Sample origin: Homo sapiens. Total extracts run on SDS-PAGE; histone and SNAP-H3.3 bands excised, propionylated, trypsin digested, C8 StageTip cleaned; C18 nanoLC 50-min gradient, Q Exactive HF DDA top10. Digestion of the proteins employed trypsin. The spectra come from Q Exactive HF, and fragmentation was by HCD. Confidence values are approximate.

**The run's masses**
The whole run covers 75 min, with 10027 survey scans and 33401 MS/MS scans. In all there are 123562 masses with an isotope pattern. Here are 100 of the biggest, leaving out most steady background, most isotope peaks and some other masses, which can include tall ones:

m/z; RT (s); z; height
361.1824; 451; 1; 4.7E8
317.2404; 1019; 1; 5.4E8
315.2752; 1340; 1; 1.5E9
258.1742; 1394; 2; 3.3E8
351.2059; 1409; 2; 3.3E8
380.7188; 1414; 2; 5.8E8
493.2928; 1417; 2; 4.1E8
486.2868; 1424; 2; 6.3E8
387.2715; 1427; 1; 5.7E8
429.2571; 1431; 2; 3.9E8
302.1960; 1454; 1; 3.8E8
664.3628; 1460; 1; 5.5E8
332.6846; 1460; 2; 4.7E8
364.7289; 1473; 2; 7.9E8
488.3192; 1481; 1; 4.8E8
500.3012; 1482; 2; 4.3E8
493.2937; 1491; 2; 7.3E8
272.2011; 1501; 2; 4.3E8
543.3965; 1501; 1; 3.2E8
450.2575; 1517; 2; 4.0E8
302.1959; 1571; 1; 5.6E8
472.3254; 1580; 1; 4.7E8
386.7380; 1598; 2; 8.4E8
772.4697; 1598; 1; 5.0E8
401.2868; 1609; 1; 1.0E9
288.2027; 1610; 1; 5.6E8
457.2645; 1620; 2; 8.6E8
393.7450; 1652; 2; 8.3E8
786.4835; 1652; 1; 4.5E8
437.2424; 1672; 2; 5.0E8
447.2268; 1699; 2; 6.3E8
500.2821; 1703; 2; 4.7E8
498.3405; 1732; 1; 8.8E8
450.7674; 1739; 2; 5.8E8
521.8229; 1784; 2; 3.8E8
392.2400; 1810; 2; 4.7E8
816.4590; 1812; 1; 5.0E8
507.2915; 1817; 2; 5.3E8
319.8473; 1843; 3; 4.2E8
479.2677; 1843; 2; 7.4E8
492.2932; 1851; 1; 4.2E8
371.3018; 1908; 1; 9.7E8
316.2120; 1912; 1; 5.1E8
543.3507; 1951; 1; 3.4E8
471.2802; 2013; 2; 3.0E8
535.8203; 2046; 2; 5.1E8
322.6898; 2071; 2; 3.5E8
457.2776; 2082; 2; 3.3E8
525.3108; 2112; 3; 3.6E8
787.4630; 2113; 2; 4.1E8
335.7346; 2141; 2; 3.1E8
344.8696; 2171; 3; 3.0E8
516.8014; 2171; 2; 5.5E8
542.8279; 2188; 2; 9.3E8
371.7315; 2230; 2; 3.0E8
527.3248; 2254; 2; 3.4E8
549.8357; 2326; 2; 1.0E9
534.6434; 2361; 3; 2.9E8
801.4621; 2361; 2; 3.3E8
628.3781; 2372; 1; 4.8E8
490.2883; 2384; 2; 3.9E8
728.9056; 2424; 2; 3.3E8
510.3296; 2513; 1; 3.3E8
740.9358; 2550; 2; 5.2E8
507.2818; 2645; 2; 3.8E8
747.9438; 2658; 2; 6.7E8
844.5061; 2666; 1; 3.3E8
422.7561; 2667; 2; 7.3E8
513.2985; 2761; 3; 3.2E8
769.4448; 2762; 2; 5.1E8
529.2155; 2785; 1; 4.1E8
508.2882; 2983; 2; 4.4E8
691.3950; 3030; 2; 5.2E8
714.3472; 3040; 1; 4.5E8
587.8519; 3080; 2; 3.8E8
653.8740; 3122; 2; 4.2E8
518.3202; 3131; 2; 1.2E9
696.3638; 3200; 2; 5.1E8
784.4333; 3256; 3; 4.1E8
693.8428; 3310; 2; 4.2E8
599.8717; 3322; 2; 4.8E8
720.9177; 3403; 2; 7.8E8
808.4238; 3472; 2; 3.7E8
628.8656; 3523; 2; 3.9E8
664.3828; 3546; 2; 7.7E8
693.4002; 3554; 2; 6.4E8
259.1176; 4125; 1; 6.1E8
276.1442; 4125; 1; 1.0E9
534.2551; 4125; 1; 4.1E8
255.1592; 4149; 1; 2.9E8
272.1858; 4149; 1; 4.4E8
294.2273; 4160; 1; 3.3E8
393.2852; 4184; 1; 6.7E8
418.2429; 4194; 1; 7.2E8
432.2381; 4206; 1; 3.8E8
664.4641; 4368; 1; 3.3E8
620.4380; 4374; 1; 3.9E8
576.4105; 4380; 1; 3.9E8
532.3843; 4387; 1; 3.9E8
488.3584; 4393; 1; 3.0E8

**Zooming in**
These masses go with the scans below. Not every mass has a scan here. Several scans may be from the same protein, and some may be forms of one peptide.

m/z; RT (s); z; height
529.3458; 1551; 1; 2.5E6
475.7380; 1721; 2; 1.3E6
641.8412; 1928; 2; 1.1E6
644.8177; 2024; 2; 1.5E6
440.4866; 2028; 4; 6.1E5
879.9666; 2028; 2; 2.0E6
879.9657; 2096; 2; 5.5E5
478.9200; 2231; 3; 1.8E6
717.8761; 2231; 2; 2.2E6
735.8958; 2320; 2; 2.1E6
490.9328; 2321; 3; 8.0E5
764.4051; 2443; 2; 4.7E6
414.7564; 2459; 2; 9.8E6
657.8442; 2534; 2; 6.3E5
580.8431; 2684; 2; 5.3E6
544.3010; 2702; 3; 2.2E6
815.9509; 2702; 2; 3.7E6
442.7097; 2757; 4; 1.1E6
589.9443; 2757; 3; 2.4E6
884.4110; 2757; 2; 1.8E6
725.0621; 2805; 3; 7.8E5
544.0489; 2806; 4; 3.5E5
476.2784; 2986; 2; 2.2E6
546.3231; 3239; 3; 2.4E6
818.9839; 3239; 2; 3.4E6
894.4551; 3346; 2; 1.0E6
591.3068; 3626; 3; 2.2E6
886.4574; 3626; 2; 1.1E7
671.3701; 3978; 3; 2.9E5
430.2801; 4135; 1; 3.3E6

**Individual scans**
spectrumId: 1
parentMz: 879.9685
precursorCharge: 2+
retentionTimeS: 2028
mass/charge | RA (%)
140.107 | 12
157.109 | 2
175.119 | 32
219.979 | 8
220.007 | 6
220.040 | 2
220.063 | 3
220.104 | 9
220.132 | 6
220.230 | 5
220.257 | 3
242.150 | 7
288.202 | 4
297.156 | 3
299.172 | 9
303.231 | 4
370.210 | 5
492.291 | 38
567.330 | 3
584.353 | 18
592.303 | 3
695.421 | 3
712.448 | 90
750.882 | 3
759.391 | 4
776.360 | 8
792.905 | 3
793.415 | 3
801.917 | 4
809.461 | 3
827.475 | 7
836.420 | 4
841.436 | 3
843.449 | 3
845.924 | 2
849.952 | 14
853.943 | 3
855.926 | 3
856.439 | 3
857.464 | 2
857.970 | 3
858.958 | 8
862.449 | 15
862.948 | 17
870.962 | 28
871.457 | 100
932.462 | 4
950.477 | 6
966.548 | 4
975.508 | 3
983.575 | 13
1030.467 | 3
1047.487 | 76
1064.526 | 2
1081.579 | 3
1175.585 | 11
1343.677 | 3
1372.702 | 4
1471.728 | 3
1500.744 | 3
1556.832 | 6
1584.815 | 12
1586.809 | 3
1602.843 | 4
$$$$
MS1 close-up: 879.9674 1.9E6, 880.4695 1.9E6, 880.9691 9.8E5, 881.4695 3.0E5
Peptide call: GK[+56.0262]GAYQDRDKPAQIR
Confidence: strong
From: T-complex protein 1 subunit delta (CCT4, P50991)
What each peak is:
157.109,y1-H2O
175.119,y1
242.150,b2
288.202,y2
297.156,internal-PAQ
299.172,b3
370.210,b4
492.291,y8 2+
567.330,y5-NH3
584.353,y5
695.421,y6-NH3
712.448,y6
750.882,y13-NH3 2+
759.391,y13 2+
776.360,b7
792.905,b14 2+
809.461,y7-H2O
827.475,y7
870.962,parent-H2O 2+
871.457,parent-NH3 2+
932.462,b8
966.548,y8-NH3
983.575,y8
1030.467,b9-NH3
1047.487,b9
1081.579,y9-NH3
1175.585,b10
1343.677,b12
1372.702,y11-NH3
1471.728,b13
1500.744,y13-NH3
1584.815,b14

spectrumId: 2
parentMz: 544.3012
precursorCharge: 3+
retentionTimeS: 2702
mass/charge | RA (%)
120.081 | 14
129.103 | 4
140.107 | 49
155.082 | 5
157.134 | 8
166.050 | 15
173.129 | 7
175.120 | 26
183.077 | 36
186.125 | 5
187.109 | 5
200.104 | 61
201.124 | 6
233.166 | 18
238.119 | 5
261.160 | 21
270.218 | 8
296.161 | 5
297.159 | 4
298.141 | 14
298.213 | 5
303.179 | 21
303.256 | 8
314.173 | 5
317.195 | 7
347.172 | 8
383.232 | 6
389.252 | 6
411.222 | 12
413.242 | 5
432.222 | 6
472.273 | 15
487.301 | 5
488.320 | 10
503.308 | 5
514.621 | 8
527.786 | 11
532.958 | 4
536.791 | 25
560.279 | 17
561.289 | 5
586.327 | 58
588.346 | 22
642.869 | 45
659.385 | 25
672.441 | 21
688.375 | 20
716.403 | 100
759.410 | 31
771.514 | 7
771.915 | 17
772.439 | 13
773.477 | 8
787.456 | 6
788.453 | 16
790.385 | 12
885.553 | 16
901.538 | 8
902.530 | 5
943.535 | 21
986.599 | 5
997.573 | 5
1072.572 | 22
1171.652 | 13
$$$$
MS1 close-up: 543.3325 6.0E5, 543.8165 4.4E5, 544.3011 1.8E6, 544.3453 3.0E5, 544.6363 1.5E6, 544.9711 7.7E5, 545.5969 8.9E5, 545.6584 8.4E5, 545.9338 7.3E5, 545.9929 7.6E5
Peptide call: AQFLVEK[+56.0262]AKQEQR
Confidence: strong
From: Prohibitin-2 (PHB2, Q99623)
What each peak is:
120.081,imm F
175.120,y1
183.077,b2-NH3
200.104,b2
233.166,internal-FL-CO
261.160,internal-FL
296.161,internal-EK[+56.0262]-H2O
303.179,y2
314.173,internal-EK[+56.0262]
347.172,b3
413.242,internal-VEK[+56.0262]
432.222,y3
472.273,b8 2+
527.786,y8-H2O 2+
536.791,y8 2+
560.279,y4
586.327,y9 2+
642.869,y10 2+
688.375,b6
716.403,y11 2+
759.410,y6
771.915,y12-NH3 2+
943.535,b8
1072.572,y8
1171.652,y9

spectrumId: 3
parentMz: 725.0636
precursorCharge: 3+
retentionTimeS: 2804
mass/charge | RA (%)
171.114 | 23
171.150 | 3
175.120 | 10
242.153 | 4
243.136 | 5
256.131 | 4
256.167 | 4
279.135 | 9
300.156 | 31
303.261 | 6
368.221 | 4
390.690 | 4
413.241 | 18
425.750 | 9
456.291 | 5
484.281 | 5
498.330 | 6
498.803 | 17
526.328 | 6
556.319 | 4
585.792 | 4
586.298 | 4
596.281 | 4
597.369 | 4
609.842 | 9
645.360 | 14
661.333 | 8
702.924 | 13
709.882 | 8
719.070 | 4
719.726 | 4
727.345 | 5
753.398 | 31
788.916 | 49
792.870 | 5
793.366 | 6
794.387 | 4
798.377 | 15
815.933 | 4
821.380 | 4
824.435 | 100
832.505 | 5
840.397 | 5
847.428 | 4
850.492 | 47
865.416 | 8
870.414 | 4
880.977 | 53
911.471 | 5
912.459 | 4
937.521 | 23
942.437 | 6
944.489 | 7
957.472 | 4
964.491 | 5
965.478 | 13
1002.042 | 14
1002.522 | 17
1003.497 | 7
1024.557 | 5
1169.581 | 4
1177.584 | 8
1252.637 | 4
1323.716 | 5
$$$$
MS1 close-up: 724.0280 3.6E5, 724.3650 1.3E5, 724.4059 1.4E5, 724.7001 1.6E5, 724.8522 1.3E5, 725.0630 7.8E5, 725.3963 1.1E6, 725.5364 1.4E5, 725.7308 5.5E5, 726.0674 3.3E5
Peptide call: GLELLAASEAPRDPPGQAKPR
Confidence: very strong
From: Active regulator of SIRT1 (RPS19BP1, Q86WX3)
What each peak is:
171.114,b2
175.120,y1
243.136,internal-LE
256.167,internal-LAA
300.156,b3
413.241,b4
425.750,y8 2+
498.330,a5
526.328,b5
597.369,b6
609.842,y11 2+
645.360,y12 2+
709.882,y13 2+
753.398,y14 2+
788.916,y15 2+
824.435,y16 2+
850.492,y8
880.977,y17 2+
937.521,y18 2+
1002.042,y19 2+

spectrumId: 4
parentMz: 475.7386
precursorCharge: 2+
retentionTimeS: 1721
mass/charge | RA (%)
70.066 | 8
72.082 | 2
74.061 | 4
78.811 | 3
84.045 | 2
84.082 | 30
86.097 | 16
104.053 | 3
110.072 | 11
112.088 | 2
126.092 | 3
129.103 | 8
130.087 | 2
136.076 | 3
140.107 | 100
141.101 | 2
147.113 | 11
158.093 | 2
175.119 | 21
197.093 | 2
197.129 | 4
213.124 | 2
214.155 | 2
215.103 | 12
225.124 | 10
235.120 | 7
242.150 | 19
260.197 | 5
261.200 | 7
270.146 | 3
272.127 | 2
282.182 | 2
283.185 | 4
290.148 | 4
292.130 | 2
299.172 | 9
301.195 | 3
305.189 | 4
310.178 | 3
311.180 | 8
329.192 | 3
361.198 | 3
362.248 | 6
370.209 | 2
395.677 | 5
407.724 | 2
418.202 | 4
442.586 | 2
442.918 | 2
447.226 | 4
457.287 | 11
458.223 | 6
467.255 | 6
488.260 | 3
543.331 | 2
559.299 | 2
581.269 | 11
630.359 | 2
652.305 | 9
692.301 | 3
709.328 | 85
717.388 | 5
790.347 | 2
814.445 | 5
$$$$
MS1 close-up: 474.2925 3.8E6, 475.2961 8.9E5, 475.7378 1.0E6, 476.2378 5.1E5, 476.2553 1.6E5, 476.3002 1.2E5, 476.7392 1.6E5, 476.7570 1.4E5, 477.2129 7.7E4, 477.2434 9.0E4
Against scan 1, the neutral mass is about 808.46 Da lighter. The peaks in common include that scan's b2, b3, b4 and y1.
Peptide call: GK[+56.0262]GAYQDR
Confidence: strong
From: T-complex protein 1 subunit delta (CCT4, P50991)
What each peak is:
84.045,imm Q-NH3
112.088,imm R-NH3
136.076,imm Y
158.093,y1-NH3
175.119,y1
214.155,a2
225.124,b2-NH3
242.150,b2
290.148,y2
292.130,internal-GAY
299.172,b3
370.209,b4
418.202,y3
447.226,y7 2+
581.269,y4
652.305,y5
692.301,y6-NH3
709.328,y6

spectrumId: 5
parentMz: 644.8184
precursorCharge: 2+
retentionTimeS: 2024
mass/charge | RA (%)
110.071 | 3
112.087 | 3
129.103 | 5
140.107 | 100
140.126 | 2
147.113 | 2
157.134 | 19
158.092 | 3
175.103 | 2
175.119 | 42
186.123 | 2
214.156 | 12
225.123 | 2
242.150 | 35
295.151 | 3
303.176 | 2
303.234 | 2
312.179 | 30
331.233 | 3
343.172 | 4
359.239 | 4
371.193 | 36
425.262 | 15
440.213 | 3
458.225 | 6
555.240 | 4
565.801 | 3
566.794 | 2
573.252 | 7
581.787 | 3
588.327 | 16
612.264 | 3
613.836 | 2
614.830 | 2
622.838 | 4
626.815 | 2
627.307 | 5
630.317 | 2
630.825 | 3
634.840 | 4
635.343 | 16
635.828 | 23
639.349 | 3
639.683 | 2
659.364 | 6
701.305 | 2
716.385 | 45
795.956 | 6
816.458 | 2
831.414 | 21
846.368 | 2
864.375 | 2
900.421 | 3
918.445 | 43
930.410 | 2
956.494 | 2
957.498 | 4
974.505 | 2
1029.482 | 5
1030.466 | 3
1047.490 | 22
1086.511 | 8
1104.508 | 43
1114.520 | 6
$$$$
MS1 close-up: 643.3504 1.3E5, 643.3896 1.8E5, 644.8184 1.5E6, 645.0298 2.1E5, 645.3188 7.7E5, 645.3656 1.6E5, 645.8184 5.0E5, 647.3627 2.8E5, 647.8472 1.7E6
Peptide call: K[+56.0262]GESDGAYIHR
Confidence: weak
Runners-up: [+56.0262]-KGESDGAYIHR [very weak]
Localization is not certain.
From: Coiled-coil domain-containing protein 137 (CCDC137, Q6PK04)
What each peak is for the first candidate:
110.071,imm H
112.087,imm R-NH3
157.134,a1
158.092,y1-NH3
175.119,y1
214.156,a2
225.123,b2-NH3
242.150,b2
295.151,y2-NH3
312.179,y2
371.193,b3
425.262,y3
440.213,b4-H2O
458.225,b4
555.240,b5-H2O
573.252,b5
588.327,y4
612.264,b6-H2O
659.364,y5
701.305,b7
716.385,y6
831.414,y7
846.368,b8-H2O
864.375,b8
918.445,y8
1029.482,y9-H2O
1030.466,y9-NH3
1047.490,y9
1104.508,y10
1114.520,b10

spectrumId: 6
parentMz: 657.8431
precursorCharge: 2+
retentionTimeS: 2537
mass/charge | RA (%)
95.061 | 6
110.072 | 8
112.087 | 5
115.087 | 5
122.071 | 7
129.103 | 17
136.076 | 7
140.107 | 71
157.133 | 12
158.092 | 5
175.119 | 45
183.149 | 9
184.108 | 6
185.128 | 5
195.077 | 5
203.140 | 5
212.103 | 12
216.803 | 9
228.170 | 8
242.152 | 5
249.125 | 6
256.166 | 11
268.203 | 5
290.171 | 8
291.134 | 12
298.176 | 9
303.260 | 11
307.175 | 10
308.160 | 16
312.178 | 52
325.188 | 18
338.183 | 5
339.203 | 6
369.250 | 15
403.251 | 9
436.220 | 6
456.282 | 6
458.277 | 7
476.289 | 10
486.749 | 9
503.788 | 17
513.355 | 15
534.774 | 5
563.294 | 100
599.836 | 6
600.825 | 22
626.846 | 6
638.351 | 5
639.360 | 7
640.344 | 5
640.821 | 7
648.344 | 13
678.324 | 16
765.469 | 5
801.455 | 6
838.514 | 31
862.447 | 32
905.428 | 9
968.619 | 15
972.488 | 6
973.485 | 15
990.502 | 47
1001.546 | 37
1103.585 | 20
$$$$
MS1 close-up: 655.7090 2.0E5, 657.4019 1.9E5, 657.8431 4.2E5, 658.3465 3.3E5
Peptide call: NPLQK[+56.0262]DPQYR
Confidence: strong
From: Protein phosphatase 1 regulatory subunit 7 (PPP1R7, Q15435)
What each peak is:
112.087,imm R-NH3
136.076,imm Y
158.092,y1-NH3
175.119,y1
184.108,a2
195.077,b2-NH3
212.103,b2
242.152,internal-LQ
307.175,b3-H2O
308.160,b3-NH3
325.188,b3
338.183,y2
339.203,internal-PLQ
436.220,b4-NH3
486.749,y7-H2O 2+
563.294,y4
600.825,y9 2+
638.351,internal-PLQK[+56.0262]D
678.324,y5
862.447,y6
972.488,y7-H2O
990.502,y7
1103.585,y8

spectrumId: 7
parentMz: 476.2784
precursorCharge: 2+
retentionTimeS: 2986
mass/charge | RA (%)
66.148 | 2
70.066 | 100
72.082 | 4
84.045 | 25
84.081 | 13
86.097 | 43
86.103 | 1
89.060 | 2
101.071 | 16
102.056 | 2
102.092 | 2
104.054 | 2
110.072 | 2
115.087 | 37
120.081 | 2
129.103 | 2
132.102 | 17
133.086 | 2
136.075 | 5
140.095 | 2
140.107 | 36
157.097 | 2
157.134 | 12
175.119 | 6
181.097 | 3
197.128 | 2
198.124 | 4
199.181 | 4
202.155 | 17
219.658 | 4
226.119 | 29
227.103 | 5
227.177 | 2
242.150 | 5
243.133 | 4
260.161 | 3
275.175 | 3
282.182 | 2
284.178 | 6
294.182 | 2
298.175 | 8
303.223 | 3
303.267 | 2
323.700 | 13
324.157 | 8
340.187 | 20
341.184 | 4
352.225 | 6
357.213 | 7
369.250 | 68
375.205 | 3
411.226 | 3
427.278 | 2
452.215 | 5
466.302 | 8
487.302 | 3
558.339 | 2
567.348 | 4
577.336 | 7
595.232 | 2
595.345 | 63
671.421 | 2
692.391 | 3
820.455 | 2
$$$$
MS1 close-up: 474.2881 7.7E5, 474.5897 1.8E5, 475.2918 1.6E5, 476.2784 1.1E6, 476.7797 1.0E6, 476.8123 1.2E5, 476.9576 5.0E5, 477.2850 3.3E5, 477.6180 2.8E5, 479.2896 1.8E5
Peptide call: K[+56.0262]K[+56.0262]PEPQL
Confidence: moderate
Runners-up: [+56.0262]-KK[+56.0262]PEPQL [very weak]
Localization is not certain.
From: Coiled-coil domain-containing protein 137 (CCDC137, Q6PK04)
What each peak is for the first candidate:
70.066,imm P
84.045,imm E-H2O
86.097,imm L/I
101.071,imm Q
102.056,imm E
132.102,y1
157.134,a1
198.124,internal-PQ-CO
226.119,internal-PQ
227.103,internal-PE
242.150,y2-H2O
243.133,y2-NH3
260.161,y2
282.182,internal-K[+56.0262]P
298.175,b4 2+
324.157,internal-PEP
340.187,y3-NH3
352.225,b2-NH3
357.213,y3
369.250,b2
411.226,internal-K[+56.0262]PE
452.215,internal-PEPQ
466.302,b3
567.348,a4
577.336,b4-H2O
595.345,b4
692.391,b5
820.455,b6

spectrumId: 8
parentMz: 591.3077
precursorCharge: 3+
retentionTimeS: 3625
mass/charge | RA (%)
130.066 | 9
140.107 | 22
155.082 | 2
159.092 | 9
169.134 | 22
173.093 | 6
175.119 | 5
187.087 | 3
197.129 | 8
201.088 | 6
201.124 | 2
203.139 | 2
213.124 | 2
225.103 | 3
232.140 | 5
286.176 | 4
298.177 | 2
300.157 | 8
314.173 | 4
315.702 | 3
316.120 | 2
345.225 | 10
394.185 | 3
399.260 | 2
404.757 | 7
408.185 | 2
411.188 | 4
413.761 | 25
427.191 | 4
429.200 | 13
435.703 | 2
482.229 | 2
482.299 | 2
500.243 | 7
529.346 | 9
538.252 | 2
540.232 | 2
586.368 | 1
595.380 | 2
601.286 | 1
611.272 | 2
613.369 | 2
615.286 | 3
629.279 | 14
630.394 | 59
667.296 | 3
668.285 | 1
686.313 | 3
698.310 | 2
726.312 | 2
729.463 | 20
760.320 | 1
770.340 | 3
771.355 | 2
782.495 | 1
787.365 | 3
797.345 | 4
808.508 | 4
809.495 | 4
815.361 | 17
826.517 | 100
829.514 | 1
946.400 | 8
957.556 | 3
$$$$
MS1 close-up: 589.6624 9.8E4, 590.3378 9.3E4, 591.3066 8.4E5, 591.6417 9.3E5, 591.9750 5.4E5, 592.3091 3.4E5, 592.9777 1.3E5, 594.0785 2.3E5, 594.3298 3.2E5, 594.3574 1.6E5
Peptide call: AEDK[+56.0262]EWMPVTK[+56.0262]LGR
Confidence: strong
From: Small ribosomal subunit protein uS5 (RPS2, P15880)
What each peak is:
159.092,imm W
169.134,internal-PV-CO
173.093,a2
175.119,y1
197.129,internal-PV
201.088,b2
201.124,internal-VT
232.140,y2
286.176,internal-TK[+56.0262]
298.177,internal-PVT
300.157,internal-DK[+56.0262]
314.173,internal-K[+56.0262]E
315.702,y5 2+
345.225,y3
399.260,internal-TK[+56.0262]L
404.757,y7-H2O 2+
408.185,b6 2+
411.188,internal-EDK[+56.0262]-H2O
413.761,y7 2+
429.200,internal-EDK[+56.0262]
482.229,b4-H2O
482.299,internal-PVTK[+56.0262]
529.346,y4
595.380,internal-PVTK[+56.0262]L
601.286,a5
611.272,b5-H2O
613.369,y5-NH3
629.279,b5
630.394,y5
729.463,y6
787.365,a6
797.345,b6-H2O
808.508,y7-H2O
809.495,y7-NH3
815.361,b6
826.517,y7
946.400,b7
957.556,y8

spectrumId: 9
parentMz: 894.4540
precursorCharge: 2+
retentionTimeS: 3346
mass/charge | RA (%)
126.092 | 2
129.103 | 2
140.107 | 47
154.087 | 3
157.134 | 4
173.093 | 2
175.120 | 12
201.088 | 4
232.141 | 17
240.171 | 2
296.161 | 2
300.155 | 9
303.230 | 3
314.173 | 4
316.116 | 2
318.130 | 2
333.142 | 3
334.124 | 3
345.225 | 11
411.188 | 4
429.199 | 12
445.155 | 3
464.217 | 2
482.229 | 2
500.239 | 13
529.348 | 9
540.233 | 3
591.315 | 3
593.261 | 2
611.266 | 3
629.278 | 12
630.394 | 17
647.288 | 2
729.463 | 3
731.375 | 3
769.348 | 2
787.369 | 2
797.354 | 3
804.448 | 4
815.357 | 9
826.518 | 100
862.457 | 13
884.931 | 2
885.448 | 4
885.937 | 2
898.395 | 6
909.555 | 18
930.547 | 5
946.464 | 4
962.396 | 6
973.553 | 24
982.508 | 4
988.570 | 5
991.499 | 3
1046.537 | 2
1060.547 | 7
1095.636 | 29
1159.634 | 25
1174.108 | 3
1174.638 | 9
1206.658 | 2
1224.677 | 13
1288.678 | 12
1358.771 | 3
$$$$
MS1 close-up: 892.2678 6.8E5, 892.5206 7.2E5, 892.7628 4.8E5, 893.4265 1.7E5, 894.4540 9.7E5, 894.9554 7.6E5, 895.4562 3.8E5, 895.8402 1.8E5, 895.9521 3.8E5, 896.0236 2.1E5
Against scan 8, the neutral mass is about 15.99 Da heavier. The peaks in common include scan 8's b6, y1, y2, y3, y4, y5, y6 and y7. Moved by the same mass: scan 8's b7 to 962.396, y8 to 973.553.
Peptide call: AEDK[+56.0262]EWM[+15.9949]PVTK[+56.0262]LGR
Confidence: strong
From: Small ribosomal subunit protein uS5 (RPS2, P15880)
What each peak is:
173.093,a2
175.120,y1
201.088,b2
232.141,y2
296.161,internal-K[+56.0262]E-H2O
300.155,internal-DK[+56.0262]
314.173,internal-K[+56.0262]E
316.116,b3
334.124,internal-WM[+15.9949]
345.225,y3
411.188,internal-EDK[+56.0262]-H2O
429.199,internal-EDK[+56.0262]
482.229,b4-H2O
500.239,b4
529.348,y4
611.266,b5-H2O
629.278,b5
630.394,y5
647.288,internal-K[+56.0262]EWM[+15.9949]
729.463,y6
787.369,a6
797.354,b6-H2O
815.357,b6
826.518,y7
862.457,parent-CH4SO 2+
885.448,parent-H2O 2+
885.937,parent-NH3 2+
898.395,b7-CH4SO
909.555,y8-CH4SO
962.396,b7
973.553,y8
1095.636,y9-CH4SO
1159.634,y9
1224.677,y10-CH4SO
1288.678,y10

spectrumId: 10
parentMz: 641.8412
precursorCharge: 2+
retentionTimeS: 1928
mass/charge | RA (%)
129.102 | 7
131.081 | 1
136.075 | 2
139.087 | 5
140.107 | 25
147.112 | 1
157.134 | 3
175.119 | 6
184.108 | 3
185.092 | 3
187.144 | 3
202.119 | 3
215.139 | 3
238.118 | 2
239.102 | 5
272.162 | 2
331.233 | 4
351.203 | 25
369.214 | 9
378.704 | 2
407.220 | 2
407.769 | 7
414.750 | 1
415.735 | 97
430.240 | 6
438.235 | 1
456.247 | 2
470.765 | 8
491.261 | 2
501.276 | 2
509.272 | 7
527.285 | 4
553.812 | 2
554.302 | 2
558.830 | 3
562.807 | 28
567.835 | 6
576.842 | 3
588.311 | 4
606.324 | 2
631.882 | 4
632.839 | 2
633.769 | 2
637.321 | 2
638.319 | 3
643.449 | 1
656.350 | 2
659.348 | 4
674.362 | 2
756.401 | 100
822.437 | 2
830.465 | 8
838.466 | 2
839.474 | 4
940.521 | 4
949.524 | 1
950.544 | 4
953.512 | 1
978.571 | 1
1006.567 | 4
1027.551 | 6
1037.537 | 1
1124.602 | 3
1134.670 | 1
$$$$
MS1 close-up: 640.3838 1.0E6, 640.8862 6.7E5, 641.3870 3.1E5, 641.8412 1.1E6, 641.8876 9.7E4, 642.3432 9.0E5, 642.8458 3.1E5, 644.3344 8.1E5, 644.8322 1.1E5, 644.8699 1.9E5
Peptide call: ASPSK[+56.0262]PASAPASR
Confidence: strong
From: Microtubule-associated protein 4 (MAP4, P27816)
What each peak is:
131.081,a2
175.119,y1
185.092,internal-SP
238.118,b3-H2O
272.162,internal-SK[+56.0262]
351.203,internal-PSK[+56.0262]-H2O
369.214,internal-PSK[+56.0262]
378.704,y8 2+
430.240,y4
456.247,internal-SPSK[+56.0262]
470.765,y9 2+
501.276,y5
509.272,b5-H2O
527.285,b5
562.807,y11 2+
588.311,y6
606.324,y12 2+
632.839,parent-H2O 2+
659.348,y7
756.401,y8
940.521,y9
1027.551,y10
1124.602,y11

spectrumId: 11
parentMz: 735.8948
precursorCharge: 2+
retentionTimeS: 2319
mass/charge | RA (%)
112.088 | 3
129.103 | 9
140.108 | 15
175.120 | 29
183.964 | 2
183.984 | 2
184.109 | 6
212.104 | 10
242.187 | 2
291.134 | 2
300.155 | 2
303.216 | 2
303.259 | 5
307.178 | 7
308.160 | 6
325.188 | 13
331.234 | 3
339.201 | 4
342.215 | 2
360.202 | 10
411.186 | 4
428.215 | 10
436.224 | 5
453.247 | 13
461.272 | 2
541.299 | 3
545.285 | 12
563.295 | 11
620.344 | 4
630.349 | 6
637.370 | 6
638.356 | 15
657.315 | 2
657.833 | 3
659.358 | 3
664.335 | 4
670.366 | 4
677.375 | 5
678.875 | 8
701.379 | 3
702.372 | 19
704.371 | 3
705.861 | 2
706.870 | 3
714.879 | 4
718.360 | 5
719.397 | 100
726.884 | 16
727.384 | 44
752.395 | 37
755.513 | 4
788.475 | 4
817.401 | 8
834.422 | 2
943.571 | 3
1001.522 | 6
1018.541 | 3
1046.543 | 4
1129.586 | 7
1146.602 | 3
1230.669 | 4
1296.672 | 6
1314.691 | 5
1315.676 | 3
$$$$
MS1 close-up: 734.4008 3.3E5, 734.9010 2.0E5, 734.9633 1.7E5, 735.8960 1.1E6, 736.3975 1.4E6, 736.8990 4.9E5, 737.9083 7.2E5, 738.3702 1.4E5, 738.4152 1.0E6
Relative to scan 6, this peptide measures about 156.10 Da heavier. The peaks in common include that scan's b2, b3 and y1. Moved by the same mass, divided by the ion's charge: scan 6's y4 to 719.397 (y5 here), y5 to 834.422 (y6 here), y6 to 1018.541 (y7 here), y7 to 1146.602 (y8 here), y9 2+ to 678.875 (y10 2+ here).
Peptide call: NPLQK[+56.0262]DPQYRR
Confidence: strong
From: Protein phosphatase 1 regulatory subunit 7 (PPP1R7, Q15435)
What each peak is:
112.088,imm R-NH3
175.120,y1
184.109,a2
212.104,b2
300.155,internal-K[+56.0262]D
307.178,b3-H2O
308.160,b3-NH3
325.188,b3
339.201,internal-PLQ
360.202,y5 2+
428.215,internal-QK[+56.0262]D
436.224,b4-NH3
453.247,b4
541.299,internal-LQK[+56.0262]D
545.285,internal-PQYR
620.344,b5-NH3
630.349,y9 2+
637.370,b5
638.356,internal-PLQK[+56.0262]D
670.366,y10-NH3 2+
678.875,y10 2+
702.372,y5-NH3
719.397,y5
727.384,parent-NH3 2+
752.395,b6
817.401,y6-NH3
834.422,y6
1001.522,y7-NH3
1018.541,y7
1129.586,y8-NH3
1146.602,y8
1296.672,b10

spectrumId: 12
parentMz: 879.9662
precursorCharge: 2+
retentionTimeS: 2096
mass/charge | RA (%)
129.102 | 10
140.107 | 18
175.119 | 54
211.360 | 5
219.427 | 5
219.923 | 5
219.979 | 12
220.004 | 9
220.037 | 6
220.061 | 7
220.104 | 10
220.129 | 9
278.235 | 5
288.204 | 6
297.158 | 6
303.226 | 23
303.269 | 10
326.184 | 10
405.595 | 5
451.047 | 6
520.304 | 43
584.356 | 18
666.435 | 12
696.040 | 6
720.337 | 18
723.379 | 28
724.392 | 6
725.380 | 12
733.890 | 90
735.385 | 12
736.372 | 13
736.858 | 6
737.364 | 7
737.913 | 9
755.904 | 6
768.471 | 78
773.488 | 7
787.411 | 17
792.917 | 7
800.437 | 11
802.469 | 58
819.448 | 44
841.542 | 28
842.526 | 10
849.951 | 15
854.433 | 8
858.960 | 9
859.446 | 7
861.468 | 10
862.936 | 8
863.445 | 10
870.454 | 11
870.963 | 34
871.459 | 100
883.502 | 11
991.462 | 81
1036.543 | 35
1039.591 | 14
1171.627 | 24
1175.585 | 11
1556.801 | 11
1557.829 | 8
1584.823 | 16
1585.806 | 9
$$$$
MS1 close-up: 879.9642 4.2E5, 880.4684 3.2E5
Same precursor as scan 1. A modification may sit on another residue here, which would move the fragments between the two sites. Recurring here: that scan's b10, b14, b14 2+, y1, y2 and y5.
Peptide call: GKGAYQDRDK[+56.0262]PAQIR
Confidence: strong
From: T-complex protein 1 subunit delta (CCT4, P50991)
What each peak is:
175.119,y1
288.204,y2
297.158,b4-NH3
520.304,y8 2+
584.356,y5
720.337,b7
723.379,y11 2+
736.372,b13 2+
768.471,y6
787.411,y13 2+
792.917,b14 2+
870.963,parent-H2O 2+
871.459,parent-NH3 2+
883.502,y7
991.462,b9
1039.591,y8
1175.585,b10
1556.801,y13-NH3
1584.823,b14

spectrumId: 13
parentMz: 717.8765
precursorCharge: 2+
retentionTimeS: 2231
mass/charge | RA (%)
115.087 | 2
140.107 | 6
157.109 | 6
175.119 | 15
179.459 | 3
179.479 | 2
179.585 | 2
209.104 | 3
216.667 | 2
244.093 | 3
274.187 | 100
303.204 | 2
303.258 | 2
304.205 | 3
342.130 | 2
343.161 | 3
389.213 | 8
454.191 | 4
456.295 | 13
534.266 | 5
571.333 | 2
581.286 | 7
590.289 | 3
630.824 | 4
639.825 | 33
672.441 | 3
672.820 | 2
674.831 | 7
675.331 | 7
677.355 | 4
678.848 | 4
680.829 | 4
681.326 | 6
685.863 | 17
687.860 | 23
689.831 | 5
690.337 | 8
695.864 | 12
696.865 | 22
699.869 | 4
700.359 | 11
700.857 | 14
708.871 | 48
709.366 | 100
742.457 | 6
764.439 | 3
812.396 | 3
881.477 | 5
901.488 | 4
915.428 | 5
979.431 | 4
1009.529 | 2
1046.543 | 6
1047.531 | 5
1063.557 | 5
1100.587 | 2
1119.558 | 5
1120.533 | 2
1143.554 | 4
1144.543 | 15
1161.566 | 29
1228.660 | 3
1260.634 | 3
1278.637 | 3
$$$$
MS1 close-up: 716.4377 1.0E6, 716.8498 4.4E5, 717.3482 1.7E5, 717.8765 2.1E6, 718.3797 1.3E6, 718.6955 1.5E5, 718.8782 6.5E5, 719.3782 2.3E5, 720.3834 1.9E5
Peptide call: RTFEQRVEDVR
Confidence: very strong
From: Microtubule-associated protein 1 light chain 3 beta 2 (MAP1LC3B2, A6NCE7) (or a close relative)
What each peak is:
157.109,y1-H2O
175.119,y1
274.187,y2
389.213,y3
534.266,b4
581.286,b9 2+
630.824,b10 2+
639.825,y10 2+
708.871,parent-H2O 2+
709.366,parent-NH3 2+
901.488,y7
1046.543,b8
1143.554,b9-H2O
1144.543,b9-NH3
1161.566,b9
1260.634,b10
1278.637,y10

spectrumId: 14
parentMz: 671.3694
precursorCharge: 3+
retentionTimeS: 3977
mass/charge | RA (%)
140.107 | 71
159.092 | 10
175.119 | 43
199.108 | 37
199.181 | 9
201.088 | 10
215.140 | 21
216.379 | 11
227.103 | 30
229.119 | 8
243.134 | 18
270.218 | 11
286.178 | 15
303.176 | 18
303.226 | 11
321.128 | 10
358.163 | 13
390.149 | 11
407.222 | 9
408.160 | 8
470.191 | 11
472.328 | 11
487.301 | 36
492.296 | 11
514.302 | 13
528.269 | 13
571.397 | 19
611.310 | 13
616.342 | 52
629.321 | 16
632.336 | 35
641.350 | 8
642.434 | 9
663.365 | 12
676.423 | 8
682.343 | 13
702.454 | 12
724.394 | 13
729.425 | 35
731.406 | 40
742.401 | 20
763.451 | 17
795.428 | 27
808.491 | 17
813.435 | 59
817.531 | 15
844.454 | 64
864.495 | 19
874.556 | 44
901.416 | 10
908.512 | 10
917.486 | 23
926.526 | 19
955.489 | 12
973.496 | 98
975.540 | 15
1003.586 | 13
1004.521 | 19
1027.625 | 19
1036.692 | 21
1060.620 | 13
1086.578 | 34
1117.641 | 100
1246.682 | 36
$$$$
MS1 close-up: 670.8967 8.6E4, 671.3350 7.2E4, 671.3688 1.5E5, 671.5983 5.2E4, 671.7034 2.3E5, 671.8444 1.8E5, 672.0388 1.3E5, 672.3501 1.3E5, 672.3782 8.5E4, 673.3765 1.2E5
Peptide call: TK[+56.0262]LDDLALLEDLEK[+56.0262]QR
Confidence: strong
From: Serine/threonine-protein kinase PRP4 homolog (PRP4K, Q13523)
What each peak is:
175.119,y1
286.178,b2
303.176,y2
358.163,internal-LED
407.222,b7 2+
487.301,y3
528.269,internal-K[+56.0262]LDD
611.310,b5-H2O
616.342,y4
629.321,b5
724.394,b6-H2O
729.425,y5
742.401,b6
795.428,b7-H2O
813.435,b7
844.454,y6
908.512,b8-H2O
926.526,b8
955.489,y7-H2O
973.496,y7
1086.578,y8

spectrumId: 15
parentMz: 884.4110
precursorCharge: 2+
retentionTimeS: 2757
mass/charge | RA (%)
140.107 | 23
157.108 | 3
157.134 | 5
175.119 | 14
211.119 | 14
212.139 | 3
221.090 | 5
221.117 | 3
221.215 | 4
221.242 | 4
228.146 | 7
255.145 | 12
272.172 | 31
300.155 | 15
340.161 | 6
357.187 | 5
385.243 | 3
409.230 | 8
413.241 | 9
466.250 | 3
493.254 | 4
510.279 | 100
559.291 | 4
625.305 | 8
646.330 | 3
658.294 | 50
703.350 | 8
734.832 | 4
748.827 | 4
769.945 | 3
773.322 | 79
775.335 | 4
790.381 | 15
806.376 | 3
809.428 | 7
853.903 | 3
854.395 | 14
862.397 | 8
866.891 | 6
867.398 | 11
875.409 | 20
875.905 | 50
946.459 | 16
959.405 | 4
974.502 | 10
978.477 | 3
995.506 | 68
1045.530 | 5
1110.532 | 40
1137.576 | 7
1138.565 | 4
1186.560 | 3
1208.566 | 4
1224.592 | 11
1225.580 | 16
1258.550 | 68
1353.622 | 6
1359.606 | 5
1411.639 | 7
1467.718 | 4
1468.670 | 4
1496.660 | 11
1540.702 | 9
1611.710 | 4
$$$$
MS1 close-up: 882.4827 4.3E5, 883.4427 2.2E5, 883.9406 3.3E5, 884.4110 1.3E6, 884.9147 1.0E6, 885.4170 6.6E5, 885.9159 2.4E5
Peptide call: AREWDDWK[+56.0262]DTHPR
Confidence: strong
From: Immunoglobulin-binding protein 1 (IGBP1, P78318) (or a close relative)
What each peak is:
157.108,y1-H2O
175.119,y1
211.119,b2-NH3
228.146,b2
255.145,y2-NH3
272.172,y2
300.155,internal-K[+56.0262]D
340.161,b3-NH3
357.187,b3
409.230,y3
493.254,y4-NH3
510.279,y4
625.305,y5
658.294,b5
748.827,b11 2+
773.322,b6
809.428,y6
875.409,parent-H2O 2+
875.905,parent-NH3 2+
959.405,b7
978.477,y7-NH3
995.506,y7
1110.532,y8
1258.550,b9
1359.606,b10
1411.639,y10
1468.670,a11
1496.660,b11

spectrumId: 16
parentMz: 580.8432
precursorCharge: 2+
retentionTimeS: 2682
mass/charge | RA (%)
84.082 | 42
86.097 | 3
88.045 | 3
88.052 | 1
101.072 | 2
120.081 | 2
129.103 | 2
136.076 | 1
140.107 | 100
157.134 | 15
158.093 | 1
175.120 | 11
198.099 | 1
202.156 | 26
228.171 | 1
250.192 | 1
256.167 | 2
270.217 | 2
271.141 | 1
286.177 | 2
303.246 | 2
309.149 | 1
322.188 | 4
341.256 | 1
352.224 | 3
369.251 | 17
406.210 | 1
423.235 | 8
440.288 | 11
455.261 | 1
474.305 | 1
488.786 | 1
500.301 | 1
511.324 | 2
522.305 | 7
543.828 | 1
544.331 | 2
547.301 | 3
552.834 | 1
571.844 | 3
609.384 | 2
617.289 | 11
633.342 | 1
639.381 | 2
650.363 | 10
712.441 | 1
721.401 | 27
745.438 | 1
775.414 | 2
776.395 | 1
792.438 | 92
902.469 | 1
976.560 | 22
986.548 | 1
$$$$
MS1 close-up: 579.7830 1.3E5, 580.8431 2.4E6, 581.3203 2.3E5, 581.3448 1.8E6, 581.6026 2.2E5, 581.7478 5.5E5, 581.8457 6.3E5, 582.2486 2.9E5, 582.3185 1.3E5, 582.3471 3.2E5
Peptide call: K[+56.0262]K[+56.0262]AAQVTFR
Confidence: moderate
Runners-up: [+56.0262]-KK[+56.0262]AAQVTFR [very weak]
Localization is not certain.
From: Coiled-coil domain-containing protein 137 (CCDC137, Q6PK04)
What each peak is for the first candidate:
101.072,imm Q
120.081,imm F
157.134,a1
158.093,y1-NH3
175.120,y1
256.167,b4 2+
271.141,internal-AAQ
322.188,y2
341.256,a2
352.224,b2-NH3
369.251,b2
406.210,y3-NH3
423.235,y3
440.288,b3
455.261,internal-K[+56.0262]AAQ
488.786,y8 2+
511.324,b4
522.305,y4
571.844,parent-H2O 2+
633.342,y5-NH3
639.381,b5
650.363,y5
721.401,y6
775.414,y7-NH3
792.438,y7
976.560,y8

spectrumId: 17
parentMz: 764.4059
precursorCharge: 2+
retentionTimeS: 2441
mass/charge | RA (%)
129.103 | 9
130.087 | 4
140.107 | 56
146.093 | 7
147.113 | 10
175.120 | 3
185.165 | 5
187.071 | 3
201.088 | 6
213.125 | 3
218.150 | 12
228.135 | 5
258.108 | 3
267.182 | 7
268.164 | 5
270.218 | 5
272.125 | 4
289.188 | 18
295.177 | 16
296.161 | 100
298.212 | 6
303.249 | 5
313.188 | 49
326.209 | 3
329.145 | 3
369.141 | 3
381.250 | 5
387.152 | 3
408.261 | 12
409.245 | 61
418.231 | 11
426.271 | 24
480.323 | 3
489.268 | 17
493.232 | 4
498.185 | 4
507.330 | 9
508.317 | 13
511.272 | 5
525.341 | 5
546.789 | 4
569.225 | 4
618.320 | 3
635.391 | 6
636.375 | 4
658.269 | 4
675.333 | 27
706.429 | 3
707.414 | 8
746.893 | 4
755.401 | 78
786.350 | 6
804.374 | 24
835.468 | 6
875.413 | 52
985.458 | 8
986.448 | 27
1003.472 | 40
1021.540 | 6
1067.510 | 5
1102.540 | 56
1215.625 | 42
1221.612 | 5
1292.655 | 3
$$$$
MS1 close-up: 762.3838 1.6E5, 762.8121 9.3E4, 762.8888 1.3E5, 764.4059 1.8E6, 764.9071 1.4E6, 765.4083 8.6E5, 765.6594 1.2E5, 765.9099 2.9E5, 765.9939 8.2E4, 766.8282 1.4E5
Peptide call: QK[+56.0262]IVQAEGEAEAAK
Confidence: strong
From: Prohibitin-2 (PHB2, Q99623)
What each peak is:
129.103,y1-H2O
130.087,y1-NH3
147.113,y1
187.071,internal-EG
201.088,internal-AE
218.150,y2
228.135,internal-VQ
258.108,internal-AEG
270.218,internal-K[+56.0262]I-CO
272.125,internal-AEA
289.188,y3
295.177,b2-H2O
296.161,b2-NH3
298.212,internal-K[+56.0262]I
313.188,b2
329.145,internal-QAE
387.152,internal-AEGE
408.261,b3-H2O
409.245,b3-NH3
418.231,y4
426.271,b3
489.268,y5
493.232,y10-H2O 2+
507.330,b4-H2O
508.317,b4-NH3
511.272,b9-H2O 2+
525.341,b4
546.789,b10-H2O 2+
635.391,b5-H2O
636.375,b5-NH3
675.333,y7
706.429,b6-H2O
707.414,b6-NH3
755.401,parent-H2O 2+
804.374,y8
835.468,b7-H2O
875.413,y9
985.458,y10-H2O
986.448,y10-NH3
1003.472,y10
1021.540,b9-H2O
1102.540,y11
1215.625,y12
1221.612,b11-H2O
1292.655,b12-H2O

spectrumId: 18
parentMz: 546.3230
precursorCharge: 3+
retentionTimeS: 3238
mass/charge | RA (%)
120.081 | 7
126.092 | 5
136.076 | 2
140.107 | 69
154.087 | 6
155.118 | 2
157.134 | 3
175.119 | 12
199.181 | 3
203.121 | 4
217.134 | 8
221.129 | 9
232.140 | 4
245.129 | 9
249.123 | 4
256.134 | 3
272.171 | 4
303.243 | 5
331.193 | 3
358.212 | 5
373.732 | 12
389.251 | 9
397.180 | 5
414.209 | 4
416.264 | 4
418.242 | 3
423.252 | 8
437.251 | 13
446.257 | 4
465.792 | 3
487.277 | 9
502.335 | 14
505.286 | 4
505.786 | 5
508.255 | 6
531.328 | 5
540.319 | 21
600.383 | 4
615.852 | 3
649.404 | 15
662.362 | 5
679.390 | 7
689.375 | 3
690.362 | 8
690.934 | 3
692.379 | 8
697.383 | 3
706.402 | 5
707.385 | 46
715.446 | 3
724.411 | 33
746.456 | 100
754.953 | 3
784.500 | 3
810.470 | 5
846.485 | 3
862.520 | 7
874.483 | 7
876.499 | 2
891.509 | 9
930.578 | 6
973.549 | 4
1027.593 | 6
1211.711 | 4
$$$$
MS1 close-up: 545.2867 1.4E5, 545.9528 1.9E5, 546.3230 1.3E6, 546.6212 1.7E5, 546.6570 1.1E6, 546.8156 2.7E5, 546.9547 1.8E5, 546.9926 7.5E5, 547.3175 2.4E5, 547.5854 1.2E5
Peptide call: QERPPVK[+56.0262]PFILTR
Confidence: strong
From: Immunoglobulin-binding protein 1 (IGBP1, P78318)
What each peak is:
120.081,imm F
175.119,y1
217.134,internal-PF-CO
245.129,internal-PF
256.134,b4 2+
358.212,internal-PFI
373.732,y6 2+
389.251,y3
397.180,b3-NH3
414.209,b3
437.251,b7-H2O 2+
446.257,b7 2+
465.792,y7 2+
502.335,y4
540.319,parent-H2O 3+
615.852,b10-H2O 2+
649.404,y5
679.390,a6
689.375,b6-H2O
690.362,b6-NH3
707.385,b6
746.456,y6
754.953,y12 2+
874.483,b7-NH3
891.509,b7
930.578,y7

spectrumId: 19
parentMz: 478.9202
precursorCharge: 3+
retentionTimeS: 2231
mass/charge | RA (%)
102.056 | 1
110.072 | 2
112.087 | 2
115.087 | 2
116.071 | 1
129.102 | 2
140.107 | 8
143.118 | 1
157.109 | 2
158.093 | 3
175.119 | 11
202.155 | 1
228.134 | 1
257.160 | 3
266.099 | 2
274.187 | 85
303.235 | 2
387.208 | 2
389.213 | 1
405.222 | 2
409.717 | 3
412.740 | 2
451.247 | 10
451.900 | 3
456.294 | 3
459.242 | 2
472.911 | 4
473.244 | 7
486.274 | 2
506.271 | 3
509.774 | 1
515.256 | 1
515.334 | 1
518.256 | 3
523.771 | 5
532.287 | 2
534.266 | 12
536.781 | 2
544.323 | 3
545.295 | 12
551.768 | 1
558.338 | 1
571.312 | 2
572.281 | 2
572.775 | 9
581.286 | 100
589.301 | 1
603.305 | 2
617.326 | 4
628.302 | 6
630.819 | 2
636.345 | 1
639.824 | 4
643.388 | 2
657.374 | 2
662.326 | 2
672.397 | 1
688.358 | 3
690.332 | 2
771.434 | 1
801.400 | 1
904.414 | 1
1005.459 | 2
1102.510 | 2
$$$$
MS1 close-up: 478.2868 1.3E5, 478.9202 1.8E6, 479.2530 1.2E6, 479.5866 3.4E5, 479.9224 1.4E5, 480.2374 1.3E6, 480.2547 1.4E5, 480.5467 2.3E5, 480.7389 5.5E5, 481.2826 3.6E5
Same neutral mass as scan 13, at another charge and at about the same time. Recurring here: that scan's b4, b9 2+, b10 2+, y1, y2, y3 and y10 2+.
Peptide call: RTFEQRVEDVR
Confidence: very strong
From: Microtubule-associated protein 1 light chain 3 beta 2 (MAP1LC3B2, A6NCE7) (or a close relative)
What each peak is:
102.056,imm E
112.087,imm R-NH3
157.109,y1-H2O
158.093,y1-NH3
175.119,y1
257.160,y2-NH3
274.187,y2
389.213,y3
405.222,b3
409.717,b6 2+
451.247,y7 2+
472.911,parent-H2O 3+
473.244,parent-NH3 3+
506.271,a4
515.256,b8-NH3 2+
518.256,y4
523.771,b8 2+
534.266,b4
572.281,b9-H2O 2+
572.775,b9-NH3 2+
581.286,b9 2+
589.301,y9 2+
617.326,y5
630.819,b10 2+
639.824,y10 2+
662.326,b5
801.400,b6-NH3

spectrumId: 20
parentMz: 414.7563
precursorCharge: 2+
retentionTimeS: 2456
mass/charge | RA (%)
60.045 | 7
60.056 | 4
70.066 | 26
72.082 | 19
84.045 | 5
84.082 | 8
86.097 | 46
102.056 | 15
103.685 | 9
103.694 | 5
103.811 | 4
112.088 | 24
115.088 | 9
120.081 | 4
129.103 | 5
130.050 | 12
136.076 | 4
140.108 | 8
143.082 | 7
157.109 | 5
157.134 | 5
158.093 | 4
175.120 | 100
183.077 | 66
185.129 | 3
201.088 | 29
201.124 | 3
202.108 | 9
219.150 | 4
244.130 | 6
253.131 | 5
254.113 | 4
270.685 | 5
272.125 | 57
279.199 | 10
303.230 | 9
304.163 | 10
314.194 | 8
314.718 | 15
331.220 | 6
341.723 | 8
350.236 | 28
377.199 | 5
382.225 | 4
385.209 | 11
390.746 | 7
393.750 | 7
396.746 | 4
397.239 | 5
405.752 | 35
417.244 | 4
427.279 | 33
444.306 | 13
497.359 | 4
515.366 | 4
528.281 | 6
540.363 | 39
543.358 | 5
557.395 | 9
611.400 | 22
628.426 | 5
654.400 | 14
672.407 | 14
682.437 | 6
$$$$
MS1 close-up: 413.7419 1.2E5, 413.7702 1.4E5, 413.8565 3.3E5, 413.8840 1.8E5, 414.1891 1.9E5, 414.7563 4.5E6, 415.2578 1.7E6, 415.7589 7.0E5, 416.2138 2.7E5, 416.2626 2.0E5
Peptide call: [+42.0106]-SAALLRR
Confidence: very strong
From: Active regulator of SIRT1 (RPS19BP1, Q86WX3)
What each peak is:
60.045,imm S
86.097,imm L/I
102.056,a1
112.088,imm R-NH3
115.088,internal-AA-CO
130.050,b1
143.082,internal-AA
157.109,y1-H2O
157.134,internal-AL-CO
158.093,y1-NH3
175.120,y1
183.077,b2-H2O
185.129,internal-AL
201.088,b2
244.130,a3
254.113,b3-H2O
270.685,y4-NH3 2+
272.125,b3
279.199,y4 2+
314.194,y2-NH3
314.718,y5 2+
331.220,y2
341.723,y6-NH3 2+
350.236,y6 2+
385.209,b4
405.752,parent-H2O 2+
427.279,y3-NH3
444.306,y3
540.363,y4-NH3
557.395,y4
611.400,y5-NH3
628.426,y5
654.400,b6
682.437,y6-NH3

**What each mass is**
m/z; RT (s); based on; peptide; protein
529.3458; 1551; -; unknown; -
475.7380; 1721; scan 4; GK[+56.0262]GAYQDR; CCT4
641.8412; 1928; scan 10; ASPSK[+56.0262]PASAPASR; MAP4
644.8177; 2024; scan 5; K[+56.0262]GESDGAYIHR (site uncertain); CCDC137
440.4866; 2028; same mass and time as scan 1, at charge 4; GK[+56.0262]GAYQDRDKPAQIR; CCT4
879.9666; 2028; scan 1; GK[+56.0262]GAYQDRDKPAQIR; CCT4
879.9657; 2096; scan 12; GKGAYQDRDK[+56.0262]PAQIR; CCT4
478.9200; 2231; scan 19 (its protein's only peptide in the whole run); RTFEQRVEDVR; MAP1LC3B2 (or a close relative) (rests on one peptide)
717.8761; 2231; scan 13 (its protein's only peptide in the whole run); RTFEQRVEDVR; MAP1LC3B2 (or a close relative) (rests on one peptide)
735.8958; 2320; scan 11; NPLQK[+56.0262]DPQYRR; PPP1R7
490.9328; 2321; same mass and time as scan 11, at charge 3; NPLQK[+56.0262]DPQYRR; PPP1R7
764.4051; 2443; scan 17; QK[+56.0262]IVQAEGEAEAAK; PHB2
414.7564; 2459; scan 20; [+42.0106]-SAALLRR; RPS19BP1
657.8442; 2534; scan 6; NPLQK[+56.0262]DPQYR; PPP1R7
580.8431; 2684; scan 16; K[+56.0262]K[+56.0262]AAQVTFR (site uncertain); CCDC137
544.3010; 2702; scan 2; AQFLVEK[+56.0262]AKQEQR; PHB2
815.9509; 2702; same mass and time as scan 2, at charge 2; AQFLVEK[+56.0262]AKQEQR; PHB2
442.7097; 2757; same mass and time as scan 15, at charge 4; AREWDDWK[+56.0262]DTHPR; IGBP1 (or a close relative)
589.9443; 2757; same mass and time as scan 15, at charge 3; AREWDDWK[+56.0262]DTHPR; IGBP1 (or a close relative)
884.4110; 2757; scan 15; AREWDDWK[+56.0262]DTHPR; IGBP1 (or a close relative)
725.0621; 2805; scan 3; GLELLAASEAPRDPPGQAKPR; RPS19BP1
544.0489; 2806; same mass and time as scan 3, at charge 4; GLELLAASEAPRDPPGQAKPR; RPS19BP1
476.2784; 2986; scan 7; K[+56.0262]K[+56.0262]PEPQL (site uncertain); CCDC137
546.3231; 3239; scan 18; QERPPVK[+56.0262]PFILTR; IGBP1
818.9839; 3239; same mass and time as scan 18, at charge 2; QERPPVK[+56.0262]PFILTR; IGBP1
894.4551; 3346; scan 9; AEDK[+56.0262]EWM[+15.9949]PVTK[+56.0262]LGR; RPS2
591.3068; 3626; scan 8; AEDK[+56.0262]EWMPVTK[+56.0262]LGR; RPS2
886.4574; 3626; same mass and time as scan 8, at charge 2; AEDK[+56.0262]EWMPVTK[+56.0262]LGR; RPS2
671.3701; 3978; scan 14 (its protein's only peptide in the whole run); TK[+56.0262]LDDLALLEDLEK[+56.0262]QR; PRP4K (rests on one peptide)
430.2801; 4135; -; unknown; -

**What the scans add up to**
- Scans 1, 4 and 12: 2 peptides of T-complex protein 1 subunit delta (CCT4, P50991). These scans cover residues 20-34 of its 539 residues.
- Scans 2 and 17: 2 peptides of Prohibitin-2 (PHB2, Q99623). These scans cover residues 210-236 of its 299 residues.
- Scans 3 and 20: 2 peptides of Active regulator of SIRT1 (RPS19BP1, Q86WX3). These scans cover residues 2-29 of its 136 residues.
- Scans 5, 7 and 16: 3 peptides of Coiled-coil domain-containing protein 137 (CCDC137, Q6PK04). These scans cover residues 87-95, 118-128 and 283-289 of its 289 residues.
- Scans 6 and 11: 2 peptides of Protein phosphatase 1 regulatory subunit 7 (PPP1R7, Q15435). These scans cover residues 331-341 of its 360 residues.
- Scans 15 and 18: 2 peptides of Immunoglobulin-binding protein 1 (IGBP1, P78318). These scans cover residues 235-247 and 318-330 of its 339 residues. 1 of the peptides could also come from a close relative.